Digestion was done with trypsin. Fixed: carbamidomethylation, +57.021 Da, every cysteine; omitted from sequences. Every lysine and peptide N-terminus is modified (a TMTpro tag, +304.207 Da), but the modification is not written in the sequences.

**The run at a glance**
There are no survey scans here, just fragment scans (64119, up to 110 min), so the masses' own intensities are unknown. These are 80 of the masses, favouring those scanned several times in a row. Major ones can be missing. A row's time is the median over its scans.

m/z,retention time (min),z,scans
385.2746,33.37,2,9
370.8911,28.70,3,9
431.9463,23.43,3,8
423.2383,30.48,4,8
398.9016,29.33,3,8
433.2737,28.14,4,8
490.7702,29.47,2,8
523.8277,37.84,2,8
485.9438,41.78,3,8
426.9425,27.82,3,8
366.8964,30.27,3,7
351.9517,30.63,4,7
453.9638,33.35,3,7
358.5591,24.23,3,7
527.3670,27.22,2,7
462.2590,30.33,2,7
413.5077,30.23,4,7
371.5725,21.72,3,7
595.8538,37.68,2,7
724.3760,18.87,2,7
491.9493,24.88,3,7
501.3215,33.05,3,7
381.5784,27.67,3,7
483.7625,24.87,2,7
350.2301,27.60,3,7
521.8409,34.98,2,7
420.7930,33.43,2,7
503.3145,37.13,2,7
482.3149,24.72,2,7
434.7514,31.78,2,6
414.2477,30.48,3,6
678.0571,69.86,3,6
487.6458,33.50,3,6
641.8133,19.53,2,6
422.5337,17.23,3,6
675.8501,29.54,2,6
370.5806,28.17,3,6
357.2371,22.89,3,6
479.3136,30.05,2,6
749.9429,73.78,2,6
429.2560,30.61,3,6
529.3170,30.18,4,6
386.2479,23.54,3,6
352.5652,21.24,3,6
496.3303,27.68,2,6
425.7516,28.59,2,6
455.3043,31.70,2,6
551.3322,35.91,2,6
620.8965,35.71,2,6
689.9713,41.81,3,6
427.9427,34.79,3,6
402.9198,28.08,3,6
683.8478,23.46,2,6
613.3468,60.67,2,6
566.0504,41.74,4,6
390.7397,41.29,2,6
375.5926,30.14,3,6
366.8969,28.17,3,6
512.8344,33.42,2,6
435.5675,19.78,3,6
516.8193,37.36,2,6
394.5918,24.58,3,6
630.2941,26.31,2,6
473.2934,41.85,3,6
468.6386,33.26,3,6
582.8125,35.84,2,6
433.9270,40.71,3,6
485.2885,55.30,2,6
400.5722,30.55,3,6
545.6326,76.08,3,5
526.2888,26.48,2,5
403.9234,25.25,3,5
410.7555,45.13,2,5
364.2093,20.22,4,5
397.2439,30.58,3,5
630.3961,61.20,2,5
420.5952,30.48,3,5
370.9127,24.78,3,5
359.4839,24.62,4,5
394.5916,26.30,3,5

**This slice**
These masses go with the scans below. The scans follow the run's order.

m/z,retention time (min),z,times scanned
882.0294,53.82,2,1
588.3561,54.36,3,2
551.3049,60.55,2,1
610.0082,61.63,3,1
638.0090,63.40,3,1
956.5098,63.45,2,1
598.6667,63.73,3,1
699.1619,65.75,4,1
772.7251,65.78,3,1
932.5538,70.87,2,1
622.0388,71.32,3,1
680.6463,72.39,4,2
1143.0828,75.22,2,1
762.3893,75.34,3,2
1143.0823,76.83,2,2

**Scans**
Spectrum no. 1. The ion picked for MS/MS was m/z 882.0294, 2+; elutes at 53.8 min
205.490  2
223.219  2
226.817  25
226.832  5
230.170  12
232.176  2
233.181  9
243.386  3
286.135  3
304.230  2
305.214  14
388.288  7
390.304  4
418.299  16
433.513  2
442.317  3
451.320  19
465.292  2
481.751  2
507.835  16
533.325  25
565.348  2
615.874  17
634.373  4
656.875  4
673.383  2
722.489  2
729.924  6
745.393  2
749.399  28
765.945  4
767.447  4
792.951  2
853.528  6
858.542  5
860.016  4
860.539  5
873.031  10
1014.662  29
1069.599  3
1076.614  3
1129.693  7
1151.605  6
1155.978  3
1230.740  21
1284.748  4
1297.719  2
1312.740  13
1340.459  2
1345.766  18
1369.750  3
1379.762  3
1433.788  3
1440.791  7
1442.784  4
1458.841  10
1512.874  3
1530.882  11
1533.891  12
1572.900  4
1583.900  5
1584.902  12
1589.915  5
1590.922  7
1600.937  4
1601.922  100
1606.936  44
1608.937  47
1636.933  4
Ion assignments:
m/z 305.214: intact tag
m/z 390.304: a1
m/z 418.299: b1
m/z 451.320: y1
m/z 533.325: b2
m/z 565.348: y4++
m/z 615.874: y5++
m/z 634.373: b3
m/z 656.875: b6++
m/z 673.383: y6++
m/z 749.399: b4
m/z 873.031: precursor-H2O++
m/z 1014.662: y3
m/z 1129.693: y4
m/z 1230.740: y5
m/z 1284.748: a6
m/z 1312.740: b6
m/z 1345.766: y6
Rank 1: LDTDMKK (high, 95%)

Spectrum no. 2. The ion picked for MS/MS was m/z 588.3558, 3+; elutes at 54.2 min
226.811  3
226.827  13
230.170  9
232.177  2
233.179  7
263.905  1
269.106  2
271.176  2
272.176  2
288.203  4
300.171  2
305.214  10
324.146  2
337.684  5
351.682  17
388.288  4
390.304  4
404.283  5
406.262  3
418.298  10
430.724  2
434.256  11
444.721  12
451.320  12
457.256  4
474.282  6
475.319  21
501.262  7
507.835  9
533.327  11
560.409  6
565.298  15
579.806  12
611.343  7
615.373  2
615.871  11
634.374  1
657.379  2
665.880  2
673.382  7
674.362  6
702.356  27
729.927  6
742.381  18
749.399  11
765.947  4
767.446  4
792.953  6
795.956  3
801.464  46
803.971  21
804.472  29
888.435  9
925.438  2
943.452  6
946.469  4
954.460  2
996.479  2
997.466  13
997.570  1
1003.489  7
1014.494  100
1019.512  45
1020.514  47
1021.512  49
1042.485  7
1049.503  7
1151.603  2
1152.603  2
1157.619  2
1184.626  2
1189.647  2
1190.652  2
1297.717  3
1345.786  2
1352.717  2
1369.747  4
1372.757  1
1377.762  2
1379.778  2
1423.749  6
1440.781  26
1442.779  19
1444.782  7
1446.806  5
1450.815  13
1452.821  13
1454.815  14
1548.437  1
Same neutral mass as scan 1, in a different charge state and at about the same time. Shared peaks include that scan's b1, b2, b3, b4, y1, y5++ and y6++.
Ion assignments:
m/z 305.214: intact tag
m/z 390.304: a1
m/z 418.298: b1
m/z 451.320: y1
m/z 507.835: y3++
m/z 533.327: b2
m/z 615.871: y5++
m/z 634.374: b3
m/z 673.382: y6++
m/z 749.399: b4
Rank 1: LDTDMKK (high, 90%)

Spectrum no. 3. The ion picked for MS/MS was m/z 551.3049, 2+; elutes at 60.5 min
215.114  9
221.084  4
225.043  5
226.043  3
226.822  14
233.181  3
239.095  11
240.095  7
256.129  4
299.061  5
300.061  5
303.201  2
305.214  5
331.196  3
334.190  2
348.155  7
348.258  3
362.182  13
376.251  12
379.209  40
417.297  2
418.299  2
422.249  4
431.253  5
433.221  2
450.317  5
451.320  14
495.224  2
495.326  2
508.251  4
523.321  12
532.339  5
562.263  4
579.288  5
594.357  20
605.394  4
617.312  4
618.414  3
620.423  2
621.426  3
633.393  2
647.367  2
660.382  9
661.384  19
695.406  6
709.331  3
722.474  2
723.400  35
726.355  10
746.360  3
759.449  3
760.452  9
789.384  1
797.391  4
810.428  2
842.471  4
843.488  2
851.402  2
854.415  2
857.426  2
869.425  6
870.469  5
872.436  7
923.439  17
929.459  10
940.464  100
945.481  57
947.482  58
Ion assignments:
m/z 215.114: y2-NH3
m/z 305.214: intact tag
m/z 348.155: int FAE
m/z 348.258: a1
m/z 362.182: y3-NH3
m/z 376.251: b1
m/z 379.209: y3
m/z 495.224: int FAEF
m/z 495.326: a2
m/z 508.251: y4
m/z 523.321: b2
m/z 562.263: y5-NH3
m/z 579.288: y5
m/z 594.357: b3
m/z 695.406: a4
m/z 709.331: y6-NH3
m/z 723.400: b4
m/z 726.355: y6
m/z 842.471: a5
m/z 870.469: b5
Rank 1: AFAEFGR (very high, 99%)

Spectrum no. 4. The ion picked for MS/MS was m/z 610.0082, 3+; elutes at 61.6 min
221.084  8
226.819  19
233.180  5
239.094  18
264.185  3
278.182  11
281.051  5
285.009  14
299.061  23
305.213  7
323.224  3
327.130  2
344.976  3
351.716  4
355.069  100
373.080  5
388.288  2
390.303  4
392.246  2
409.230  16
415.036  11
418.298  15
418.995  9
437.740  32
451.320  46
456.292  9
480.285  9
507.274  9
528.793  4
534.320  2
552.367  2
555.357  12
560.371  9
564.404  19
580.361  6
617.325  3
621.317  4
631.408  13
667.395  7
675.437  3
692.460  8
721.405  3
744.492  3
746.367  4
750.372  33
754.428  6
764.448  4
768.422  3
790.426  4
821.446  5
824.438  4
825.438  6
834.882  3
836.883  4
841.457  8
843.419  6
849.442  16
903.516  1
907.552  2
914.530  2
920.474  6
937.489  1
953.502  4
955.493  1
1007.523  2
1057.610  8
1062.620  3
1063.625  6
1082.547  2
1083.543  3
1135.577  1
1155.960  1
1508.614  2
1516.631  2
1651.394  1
Ion assignments:
m/z 278.182: b2++
m/z 305.213: intact tag
m/z 351.716: b3++
m/z 390.303: a1
m/z 409.230: b4++
m/z 418.298: b1
m/z 437.740: b5++
m/z 451.320: y1
m/z 528.793: b7-H2O++
m/z 555.357: b2
m/z 580.361: y2
m/z 667.395: y3
m/z 754.428: y4
m/z 824.438: y5-NH3
m/z 841.457: y5
Rank 1: IHFDGLSSSEK (very high, 99%)
Probably co-isolated: LAAALEQGSSHPLAR (3+, m/z 609.01): y4 456.292, b3 560.371, b4 631.408, b5 744.492

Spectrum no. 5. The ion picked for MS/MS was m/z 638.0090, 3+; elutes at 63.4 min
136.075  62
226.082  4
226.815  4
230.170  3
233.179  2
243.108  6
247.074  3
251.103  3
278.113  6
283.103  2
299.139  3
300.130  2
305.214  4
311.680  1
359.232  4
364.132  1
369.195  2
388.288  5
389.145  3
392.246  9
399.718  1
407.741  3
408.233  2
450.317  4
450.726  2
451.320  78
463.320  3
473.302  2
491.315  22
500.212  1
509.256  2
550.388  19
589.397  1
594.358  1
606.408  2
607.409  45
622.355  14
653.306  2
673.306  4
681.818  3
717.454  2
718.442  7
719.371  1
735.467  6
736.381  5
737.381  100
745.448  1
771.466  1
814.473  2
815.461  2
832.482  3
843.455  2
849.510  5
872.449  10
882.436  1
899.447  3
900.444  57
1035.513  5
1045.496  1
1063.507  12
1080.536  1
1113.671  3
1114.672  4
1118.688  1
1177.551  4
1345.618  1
Ion assignments:
m/z 136.075: imm Y
m/z 243.108: int NQ
m/z 247.074: int MD
m/z 278.113: int YN
m/z 300.130: int NQG
m/z 305.214: intact tag
m/z 392.246: b1
m/z 451.320: y1
m/z 463.320: a2
m/z 473.302: b2-H2O
m/z 491.315: b2
m/z 550.388: y2
m/z 589.397: y3-H2O
m/z 594.358: a3
m/z 607.409: y3
m/z 622.355: b3
m/z 717.454: y4-H2O
m/z 718.442: y4-NH3
m/z 719.371: b4-H2O
m/z 735.467: y4
m/z 737.381: b4
m/z 832.482: y5-NH3
m/z 849.510: y5
m/z 872.449: a5
m/z 882.436: b5-H2O
m/z 900.444: b5
m/z 1035.513: a6
m/z 1045.496: b6-H2O
m/z 1063.507: b6
m/z 1177.551: b7
Rank 1: SVMDYYNQGVK (very high, 99%)

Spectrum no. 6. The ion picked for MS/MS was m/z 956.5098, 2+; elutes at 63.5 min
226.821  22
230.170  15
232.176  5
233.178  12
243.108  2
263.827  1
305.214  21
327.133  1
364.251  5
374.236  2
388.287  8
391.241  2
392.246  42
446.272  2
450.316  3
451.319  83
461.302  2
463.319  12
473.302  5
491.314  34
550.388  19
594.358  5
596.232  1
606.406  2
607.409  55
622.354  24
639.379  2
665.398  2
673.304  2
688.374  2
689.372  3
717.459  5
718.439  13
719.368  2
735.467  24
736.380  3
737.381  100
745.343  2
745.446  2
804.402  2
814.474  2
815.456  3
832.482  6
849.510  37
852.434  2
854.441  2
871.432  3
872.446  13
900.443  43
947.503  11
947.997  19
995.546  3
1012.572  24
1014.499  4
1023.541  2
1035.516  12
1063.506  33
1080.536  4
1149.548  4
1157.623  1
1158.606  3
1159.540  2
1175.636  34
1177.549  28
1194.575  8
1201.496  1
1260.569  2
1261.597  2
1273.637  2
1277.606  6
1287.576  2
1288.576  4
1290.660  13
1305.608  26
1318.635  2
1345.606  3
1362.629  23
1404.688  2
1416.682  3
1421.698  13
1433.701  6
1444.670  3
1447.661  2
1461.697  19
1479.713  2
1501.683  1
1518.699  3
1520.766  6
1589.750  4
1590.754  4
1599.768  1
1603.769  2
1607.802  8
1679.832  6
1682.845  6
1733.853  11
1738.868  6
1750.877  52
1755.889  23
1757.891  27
Same neutral mass as scan 5, in a different charge state and at about the same time. Shared peaks include that scan's b5, b6, b7, y1, y2, y3, y4 and y5.
Ion assignments:
m/z 243.108: int NQ
m/z 305.214: intact tag
m/z 327.133: int YY
m/z 364.251: a1
m/z 392.246: b1
m/z 451.319: y1
m/z 463.319: a2
m/z 473.302: b2-H2O
m/z 491.314: b2
m/z 550.388: y2
m/z 594.358: a3
m/z 607.409: y3
m/z 622.354: b3
m/z 717.459: y4-H2O
m/z 718.439: y4-NH3
m/z 719.368: b4-H2O
m/z 735.467: y4
m/z 737.381: b4
m/z 832.482: y5-NH3
m/z 849.510: y5
m/z 872.446: a5
m/z 900.443: b5
m/z 947.503: precursor-H2O++
m/z 947.997: precursor-NH3++
m/z 995.546: y6-NH3
m/z 1012.572: y6
m/z 1035.516: a6
m/z 1063.506: b6
m/z 1149.548: a7
m/z 1158.606: y7-NH3
m/z 1159.540: b7-H2O
m/z 1175.636: y7
m/z 1177.549: b7
m/z 1273.637: y8-NH3
m/z 1277.606: a8
m/z 1288.576: b8-NH3
m/z 1290.660: y8
m/z 1305.608: b8
m/z 1345.606: b9-NH3
m/z 1362.629: b9
m/z 1404.688: y9-NH3
m/z 1421.698: y9
m/z 1433.701: a10
m/z 1444.670: b10-NH3
m/z 1461.697: b10
m/z 1520.766: y10
Rank 1: SVMDYYNQGVK (very high, 99%)

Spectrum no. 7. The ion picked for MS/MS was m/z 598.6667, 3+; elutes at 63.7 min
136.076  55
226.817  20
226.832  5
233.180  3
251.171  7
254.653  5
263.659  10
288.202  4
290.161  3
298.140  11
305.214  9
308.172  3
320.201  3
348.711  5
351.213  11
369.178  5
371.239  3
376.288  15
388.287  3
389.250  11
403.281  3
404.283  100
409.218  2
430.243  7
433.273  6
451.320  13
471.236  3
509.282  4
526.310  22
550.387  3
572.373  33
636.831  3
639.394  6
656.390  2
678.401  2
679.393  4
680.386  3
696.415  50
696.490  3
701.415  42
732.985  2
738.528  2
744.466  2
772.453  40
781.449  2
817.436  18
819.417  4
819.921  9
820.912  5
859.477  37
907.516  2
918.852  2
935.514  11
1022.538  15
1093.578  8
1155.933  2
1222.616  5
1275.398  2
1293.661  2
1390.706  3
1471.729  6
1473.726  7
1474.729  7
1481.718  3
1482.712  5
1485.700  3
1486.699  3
Ion assignments:
m/z 136.076: imm Y
m/z 254.653: y4-H2O++
m/z 263.659: y4++
m/z 288.202: y2
m/z 298.140: int PAE
m/z 305.214: intact tag
m/z 308.172: int GIH
m/z 320.201: y5++
m/z 348.711: y6++
m/z 369.178: int PAEA
m/z 371.239: y3-H2O
m/z 376.288: a1
m/z 389.250: y3
m/z 404.283: b1
m/z 409.218: int GIHT
m/z 430.243: y7++
m/z 471.236: int YGIH
m/z 509.282: y4-NH3
m/z 526.310: y4
m/z 572.373: b3
m/z 639.394: y5
m/z 678.401: y6-H2O
m/z 679.393: y6-NH3
m/z 696.415: y6
m/z 701.415: b4
m/z 772.453: b5
m/z 859.477: y7
m/z 907.516: a6
m/z 935.514: b6
m/z 1022.538: y8
m/z 1093.578: y9
m/z 1222.616: y10
m/z 1293.661: y11
m/z 1390.706: y12
Rank 1: VPAEAYYGIHTLR (very high, 99%)

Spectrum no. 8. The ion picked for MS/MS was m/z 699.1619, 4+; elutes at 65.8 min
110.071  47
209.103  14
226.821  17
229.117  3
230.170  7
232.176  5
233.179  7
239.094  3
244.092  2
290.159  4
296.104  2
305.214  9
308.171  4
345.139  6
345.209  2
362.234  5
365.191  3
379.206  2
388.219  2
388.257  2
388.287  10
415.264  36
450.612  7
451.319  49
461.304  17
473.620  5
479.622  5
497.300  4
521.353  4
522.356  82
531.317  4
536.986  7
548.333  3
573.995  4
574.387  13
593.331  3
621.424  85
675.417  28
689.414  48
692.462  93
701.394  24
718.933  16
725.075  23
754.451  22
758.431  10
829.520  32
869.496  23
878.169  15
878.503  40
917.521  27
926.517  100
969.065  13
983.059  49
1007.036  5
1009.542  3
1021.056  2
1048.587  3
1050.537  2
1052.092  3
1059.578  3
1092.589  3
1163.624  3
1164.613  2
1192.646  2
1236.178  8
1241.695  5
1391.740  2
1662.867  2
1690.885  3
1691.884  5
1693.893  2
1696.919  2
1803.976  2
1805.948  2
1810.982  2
Ion assignments:
m/z 110.071: imm H
m/z 209.103: int HA
m/z 229.117: int ID
m/z 244.092: int EN
m/z 305.214: intact tag
m/z 308.171: int HAV
m/z 345.139: int TEN
m/z 362.234: b1
m/z 365.191: int NIH
m/z 379.206: int HAVA
m/z 415.264: y5++
m/z 451.319: y1
m/z 461.304: b2
m/z 522.356: y2
m/z 548.333: int DK
m/z 574.387: b3
m/z 621.424: y3
m/z 675.417: b7++
m/z 689.414: b4
m/z 692.462: y4
m/z 701.394: b14+++
m/z 718.933: b8++
m/z 725.075: b15+++
m/z 754.451: b9++
m/z 829.520: y5
m/z 869.496: b11++
m/z 917.521: b6
m/z 926.517: b12++
m/z 983.059: b13++
Rank 1: GVIDIDKSATENIHAVAK (very high, 99%)

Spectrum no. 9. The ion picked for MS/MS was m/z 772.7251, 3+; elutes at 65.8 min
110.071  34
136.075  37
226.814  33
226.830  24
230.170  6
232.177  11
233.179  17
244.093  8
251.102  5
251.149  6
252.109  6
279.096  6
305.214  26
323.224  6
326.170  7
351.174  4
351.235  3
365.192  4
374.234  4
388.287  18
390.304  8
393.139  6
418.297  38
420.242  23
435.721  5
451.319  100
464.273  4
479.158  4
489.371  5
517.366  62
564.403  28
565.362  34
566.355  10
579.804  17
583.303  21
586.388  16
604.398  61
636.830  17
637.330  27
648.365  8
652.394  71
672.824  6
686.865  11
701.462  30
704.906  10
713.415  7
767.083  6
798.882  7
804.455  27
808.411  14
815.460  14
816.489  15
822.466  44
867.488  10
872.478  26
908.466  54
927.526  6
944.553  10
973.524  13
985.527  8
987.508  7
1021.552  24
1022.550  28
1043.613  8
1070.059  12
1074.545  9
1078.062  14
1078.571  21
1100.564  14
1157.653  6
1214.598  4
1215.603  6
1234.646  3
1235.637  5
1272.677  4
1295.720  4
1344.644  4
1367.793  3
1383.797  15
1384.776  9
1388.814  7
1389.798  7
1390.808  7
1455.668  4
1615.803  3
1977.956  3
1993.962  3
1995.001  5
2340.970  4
Ion assignments:
m/z 136.075: imm Y
m/z 244.093: int NE
m/z 251.102: int YS
m/z 279.096: int YD
m/z 305.214: intact tag
m/z 390.304: a1
m/z 393.139: int YDN
m/z 418.297: b1
m/z 451.319: y1
m/z 489.371: a2
m/z 517.366: b2
m/z 565.362: y2
m/z 586.388: b3-H2O
m/z 604.398: b3
m/z 652.394: y3
m/z 804.455: b4-H2O
m/z 815.460: y4
m/z 822.466: b4
m/z 872.478: y5
m/z 973.524: y6
m/z 985.527: b5
m/z 1100.564: b6
m/z 1214.598: b7
m/z 1215.603: b7 isotope
Rank 1: LVSW[+31.9898]YDNETGYSNK (high, 90%)

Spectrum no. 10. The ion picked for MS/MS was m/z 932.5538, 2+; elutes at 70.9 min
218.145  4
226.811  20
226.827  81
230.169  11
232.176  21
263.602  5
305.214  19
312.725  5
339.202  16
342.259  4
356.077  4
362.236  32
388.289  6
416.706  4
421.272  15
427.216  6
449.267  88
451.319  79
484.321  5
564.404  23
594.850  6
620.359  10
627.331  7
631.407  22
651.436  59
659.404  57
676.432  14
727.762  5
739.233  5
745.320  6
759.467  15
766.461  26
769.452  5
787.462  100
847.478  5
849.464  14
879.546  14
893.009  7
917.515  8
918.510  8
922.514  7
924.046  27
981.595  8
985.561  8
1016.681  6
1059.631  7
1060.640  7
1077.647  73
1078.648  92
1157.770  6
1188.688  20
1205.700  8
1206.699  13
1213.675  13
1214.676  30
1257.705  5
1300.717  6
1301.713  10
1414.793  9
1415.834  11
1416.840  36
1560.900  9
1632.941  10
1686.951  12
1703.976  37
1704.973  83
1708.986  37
Ion assignments:
m/z 305.214: intact tag
m/z 339.202: int PIQ
m/z 362.236: b1
m/z 421.272: a2
m/z 427.216: int PTLD
m/z 449.267: b2
m/z 451.319: y1
m/z 564.404: y2
m/z 627.331: int PTLDSL
m/z 631.407: a4
m/z 651.436: y3
m/z 659.404: b4
m/z 759.467: a5
m/z 766.461: y4
m/z 769.452: b5-H2O
m/z 787.462: b5
m/z 879.546: y5
m/z 924.046: precursor-NH3++
m/z 985.561: b7
m/z 1059.631: y7-H2O
m/z 1060.640: y7-H2O isotope
m/z 1077.647: y7
m/z 1078.648: y7 isotope
m/z 1188.688: y8-NH3
m/z 1205.700: y8
m/z 1213.675: b9
m/z 1300.717: b10
m/z 1301.713: b10 isotope
m/z 1415.834: y10
Rank 1: GSPIQPTLDSLK (very high, 99%)

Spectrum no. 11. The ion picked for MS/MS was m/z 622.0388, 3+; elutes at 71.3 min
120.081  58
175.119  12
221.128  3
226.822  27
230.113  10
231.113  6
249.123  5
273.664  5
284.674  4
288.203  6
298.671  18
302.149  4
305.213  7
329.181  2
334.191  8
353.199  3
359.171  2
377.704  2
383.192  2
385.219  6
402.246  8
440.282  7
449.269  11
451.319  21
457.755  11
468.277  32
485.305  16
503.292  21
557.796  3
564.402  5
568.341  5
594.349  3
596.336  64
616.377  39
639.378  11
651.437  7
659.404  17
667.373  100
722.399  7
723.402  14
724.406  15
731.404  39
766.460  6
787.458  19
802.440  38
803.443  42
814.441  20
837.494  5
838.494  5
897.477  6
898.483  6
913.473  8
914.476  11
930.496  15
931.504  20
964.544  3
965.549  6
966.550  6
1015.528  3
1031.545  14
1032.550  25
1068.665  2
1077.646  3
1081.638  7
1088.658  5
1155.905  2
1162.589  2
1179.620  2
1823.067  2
Same neutral mass as scan 10, at another charge and at about the same time. Shared peaks include that scan's b2, b4, b5, y1, y2, y3, y4 and y7.
Ion assignments:
m/z 305.213: intact tag
m/z 440.282: y5++
m/z 449.269: b2
m/z 451.319: y1
m/z 564.402: y2
m/z 594.349: y8-H2O++
m/z 651.437: y3
m/z 659.404: b4
m/z 766.460: y4
m/z 787.458: b5
m/z 1077.646: y7
Rank 1: GSPIQPTLDSLK (high, 90%)

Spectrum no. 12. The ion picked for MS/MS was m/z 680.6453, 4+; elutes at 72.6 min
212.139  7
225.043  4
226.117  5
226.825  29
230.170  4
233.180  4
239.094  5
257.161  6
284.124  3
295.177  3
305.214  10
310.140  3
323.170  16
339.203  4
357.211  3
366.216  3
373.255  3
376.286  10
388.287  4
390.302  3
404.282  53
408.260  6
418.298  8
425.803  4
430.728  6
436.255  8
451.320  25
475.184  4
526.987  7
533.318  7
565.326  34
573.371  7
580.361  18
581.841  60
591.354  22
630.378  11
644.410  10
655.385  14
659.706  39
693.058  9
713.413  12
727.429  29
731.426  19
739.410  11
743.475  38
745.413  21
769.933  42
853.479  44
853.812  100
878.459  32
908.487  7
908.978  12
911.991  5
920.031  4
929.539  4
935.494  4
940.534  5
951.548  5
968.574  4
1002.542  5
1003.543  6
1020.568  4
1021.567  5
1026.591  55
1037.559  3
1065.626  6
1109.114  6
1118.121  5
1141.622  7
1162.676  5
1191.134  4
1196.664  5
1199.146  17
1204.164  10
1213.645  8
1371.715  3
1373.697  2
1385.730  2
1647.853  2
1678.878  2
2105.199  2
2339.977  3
Ion assignments:
m/z 257.161: y2-NH3
m/z 284.124: int DPA
m/z 305.214: intact tag
m/z 373.255: y3
m/z 390.302: a1
m/z 418.298: b1
m/z 425.803: b2++
m/z 526.987: b8+++
m/z 565.326: b9+++
m/z 573.371: y5
m/z 591.354: b5++
m/z 644.410: y6
m/z 655.385: b6++
m/z 659.706: b12+++
m/z 743.475: y7
m/z 745.413: b15+++
m/z 769.933: y14++
m/z 929.539: y9
m/z 935.494: y17++
m/z 1026.591: y10
m/z 1109.114: b15-NH3++
m/z 1141.622: y11
Rank 1: LKSEDQLRDPADVASLVVR (very high, 99%)
Probably co-isolated: VPETM[+15.9949]PPQLFEK (3+, m/z 680.72): y1 451.320, y2 580.361, b3 630.378, y3 727.429, b4 731.426, b5 878.459, y5 968.574, y6 1065.626, y7 1162.676

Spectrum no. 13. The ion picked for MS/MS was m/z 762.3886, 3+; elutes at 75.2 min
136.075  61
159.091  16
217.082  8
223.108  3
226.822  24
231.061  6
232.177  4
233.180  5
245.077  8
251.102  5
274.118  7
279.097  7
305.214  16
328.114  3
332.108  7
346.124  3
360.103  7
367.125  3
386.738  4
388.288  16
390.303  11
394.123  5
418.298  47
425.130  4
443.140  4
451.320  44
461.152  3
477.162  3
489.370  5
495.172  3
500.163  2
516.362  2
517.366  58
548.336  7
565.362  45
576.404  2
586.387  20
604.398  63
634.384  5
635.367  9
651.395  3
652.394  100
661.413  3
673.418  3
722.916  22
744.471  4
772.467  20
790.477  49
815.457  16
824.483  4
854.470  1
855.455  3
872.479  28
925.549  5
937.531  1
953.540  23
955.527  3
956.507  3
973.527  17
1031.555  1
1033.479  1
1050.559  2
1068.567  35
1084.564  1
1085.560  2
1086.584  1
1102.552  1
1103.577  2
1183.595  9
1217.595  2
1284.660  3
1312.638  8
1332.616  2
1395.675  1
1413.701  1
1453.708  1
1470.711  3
Compared with scan 9, this peptide measures about 31.01 Da lighter. Recurring here: scan 9's b2, b3, y1, y2, y3, y4, y5 and y6. Shifted by that mass: scan 9's b7 to 1183.595.
Ion assignments:
m/z 136.075: imm Y
m/z 159.091: imm W
m/z 217.082: int N[+0.9840]E-CO
m/z 223.108: int YS-CO
m/z 231.061: int DN[+0.9840]
m/z 245.077: int N[+0.9840]E
m/z 251.102: int YS
m/z 274.118: int SW
m/z 279.097: int YD
m/z 305.214: intact tag
m/z 328.114: int N[+0.9840]ET-H2O
m/z 346.124: int N[+0.9840]ET
m/z 360.103: int DN[+0.9840]E
m/z 390.303: a1
m/z 394.123: int YDN[+0.9840]
m/z 418.298: b1
m/z 451.320: y1
m/z 461.152: int DN[+0.9840]ET
m/z 489.370: a2
m/z 517.366: b2
m/z 548.336: y2-NH3
m/z 565.362: y2
m/z 576.404: a3
m/z 586.387: b3-H2O
m/z 604.398: b3
m/z 634.384: y3-H2O
m/z 635.367: y3-NH3
m/z 652.394: y3
m/z 772.467: b4-H2O
m/z 790.477: b4
m/z 815.457: y4
m/z 854.470: y5-H2O
m/z 855.455: y5-NH3
m/z 872.479: y5
m/z 925.549: a5
m/z 953.540: b5
m/z 956.507: y6-NH3
m/z 973.527: y6
m/z 1050.559: b6-H2O
m/z 1068.567: b6
m/z 1084.564: y7-H2O
m/z 1183.595: b7
m/z 1217.595: y8
m/z 1312.638: b8
m/z 1332.616: y9
m/z 1395.675: b9-H2O
m/z 1470.711: b10
Rank 1: LVSWYDN[+0.9840]ETGYSNK (very high, 99%)

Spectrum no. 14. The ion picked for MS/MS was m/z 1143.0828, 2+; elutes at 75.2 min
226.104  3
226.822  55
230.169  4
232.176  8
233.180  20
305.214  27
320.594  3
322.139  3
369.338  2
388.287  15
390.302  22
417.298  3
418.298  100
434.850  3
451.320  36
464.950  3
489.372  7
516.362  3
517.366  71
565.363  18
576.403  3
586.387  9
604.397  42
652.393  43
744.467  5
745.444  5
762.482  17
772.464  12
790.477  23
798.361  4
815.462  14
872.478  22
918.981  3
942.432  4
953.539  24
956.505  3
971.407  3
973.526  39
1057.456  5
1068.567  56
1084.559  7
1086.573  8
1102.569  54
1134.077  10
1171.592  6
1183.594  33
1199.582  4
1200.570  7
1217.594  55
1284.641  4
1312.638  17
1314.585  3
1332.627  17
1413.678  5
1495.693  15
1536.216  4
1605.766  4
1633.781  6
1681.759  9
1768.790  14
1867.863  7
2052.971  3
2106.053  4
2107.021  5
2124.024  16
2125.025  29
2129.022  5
The same neutral mass as scan 13, in a different charge state and at about the same time. The peaks in common include scan 13's y1, y2, y3, y4, y5, y6, y8 and y9.
Ion assignments:
m/z 305.214: intact tag
m/z 322.139: int TGY
m/z 390.302: a1
m/z 418.298: b1
m/z 451.320: y1
m/z 489.372: a2
m/z 517.366: b2
m/z 565.363: y2
m/z 576.403: a3
m/z 586.387: b3-H2O
m/z 604.397: b3
m/z 652.393: y3
m/z 762.482: a4
m/z 772.464: b4-H2O
m/z 790.477: b4
m/z 815.462: y4
m/z 872.478: y5
m/z 953.539: b5
m/z 956.505: y6-NH3
m/z 973.526: y6
m/z 1068.567: b6
m/z 1084.559: y7-H2O
m/z 1102.569: y7
m/z 1134.077: precursor-H2O++
m/z 1183.594: b7
m/z 1199.582: y8-H2O
m/z 1200.570: y8-NH3
m/z 1217.594: y8
m/z 1284.641: a8
m/z 1312.638: b8
m/z 1332.627: y9
m/z 1413.678: b9
m/z 1495.693: y10
m/z 1605.766: a11
m/z 1633.781: b11
m/z 1681.759: y11
m/z 1768.790: y12
m/z 1867.863: y13
Rank 1: LVSWYDN[+0.9840]ETGYSNK (very high, 99%)

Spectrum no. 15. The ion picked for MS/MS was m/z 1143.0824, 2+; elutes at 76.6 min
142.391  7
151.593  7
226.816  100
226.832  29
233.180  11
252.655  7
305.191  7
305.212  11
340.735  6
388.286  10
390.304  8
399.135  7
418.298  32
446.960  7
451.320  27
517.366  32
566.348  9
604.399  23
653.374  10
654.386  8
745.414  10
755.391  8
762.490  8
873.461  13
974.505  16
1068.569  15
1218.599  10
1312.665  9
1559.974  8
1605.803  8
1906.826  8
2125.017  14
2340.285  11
Same precursor as scan 14. A modification may sit on another residue here, which would move the fragments between the two sites. Shared peaks include that scan's b1, b2, b3, b6 and y1.
Ion assignments:
m/z 305.212: intact tag
m/z 390.304: a1
m/z 418.298: b1
m/z 451.320: y1
m/z 517.366: b2
m/z 566.348: y2
m/z 604.399: b3
m/z 653.374: y3
m/z 873.461: y5
m/z 974.505: y6
m/z 1068.569: b6
Rank 1: LVSWYDNETGYSN[+0.9840]K (very high, 99%)

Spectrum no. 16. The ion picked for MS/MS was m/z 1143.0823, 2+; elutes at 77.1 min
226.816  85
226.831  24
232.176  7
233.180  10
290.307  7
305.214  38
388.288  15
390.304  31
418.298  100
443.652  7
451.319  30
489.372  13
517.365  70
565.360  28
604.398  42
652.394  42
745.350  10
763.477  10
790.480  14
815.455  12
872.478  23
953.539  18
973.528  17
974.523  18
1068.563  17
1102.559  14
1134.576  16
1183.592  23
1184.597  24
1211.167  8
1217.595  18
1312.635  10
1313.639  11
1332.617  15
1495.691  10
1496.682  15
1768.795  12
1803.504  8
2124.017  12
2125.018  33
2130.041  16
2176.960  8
The same precursor as scan 15. A modification may sit on another residue here, which would move the fragments between the two sites. Shared peaks include scan 15's b1, b2, b3, b6 and y1.
Ion assignments:
m/z 305.214: intact tag
m/z 390.304: a1
m/z 418.298: b1
m/z 451.319: y1
m/z 489.372: a2
m/z 517.365: b2
m/z 565.360: y2
m/z 604.398: b3
m/z 652.394: y3
m/z 790.480: b4
m/z 815.455: y4
m/z 872.478: y5
m/z 953.539: b5
m/z 973.528: y6
m/z 974.523: y6 isotope
m/z 1068.563: b6
m/z 1102.559: y7
m/z 1134.576: precursor-NH3++
m/z 1183.592: b7
m/z 1184.597: b7 isotope
m/z 1217.595: y8
m/z 1312.635: b8
m/z 1313.639: b8 isotope
m/z 1332.617: y9
m/z 1495.691: y10
m/z 1496.682: y10 isotope
m/z 1768.795: y12
Rank 1: LVSWYDN[+0.9840]ETGYSNK (very high, 99%)

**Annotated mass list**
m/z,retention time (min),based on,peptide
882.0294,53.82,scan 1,LDTDMKK
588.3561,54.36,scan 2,LDTDMKK
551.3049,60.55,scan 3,AFAEFGR
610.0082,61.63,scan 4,IHFDGLSSSEK
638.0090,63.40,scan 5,SVMDYYNQGVK
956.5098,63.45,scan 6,SVMDYYNQGVK
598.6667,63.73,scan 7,VPAEAYYGIHTLR
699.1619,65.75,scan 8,GVIDIDKSATENIHAVAK
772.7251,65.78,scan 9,LVSW[+31.9898]YDNETGYSNK
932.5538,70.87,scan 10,GSPIQPTLDSLK
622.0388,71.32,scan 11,GSPIQPTLDSLK
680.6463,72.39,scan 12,LKSEDQLRDPADVASLVVR
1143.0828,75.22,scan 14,LVSWYDN[+0.9840]ETGYSNK
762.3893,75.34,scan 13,LVSWYDN[+0.9840]ETGYSNK
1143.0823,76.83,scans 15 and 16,LVSWYDN[+0.9840]ETGYSNK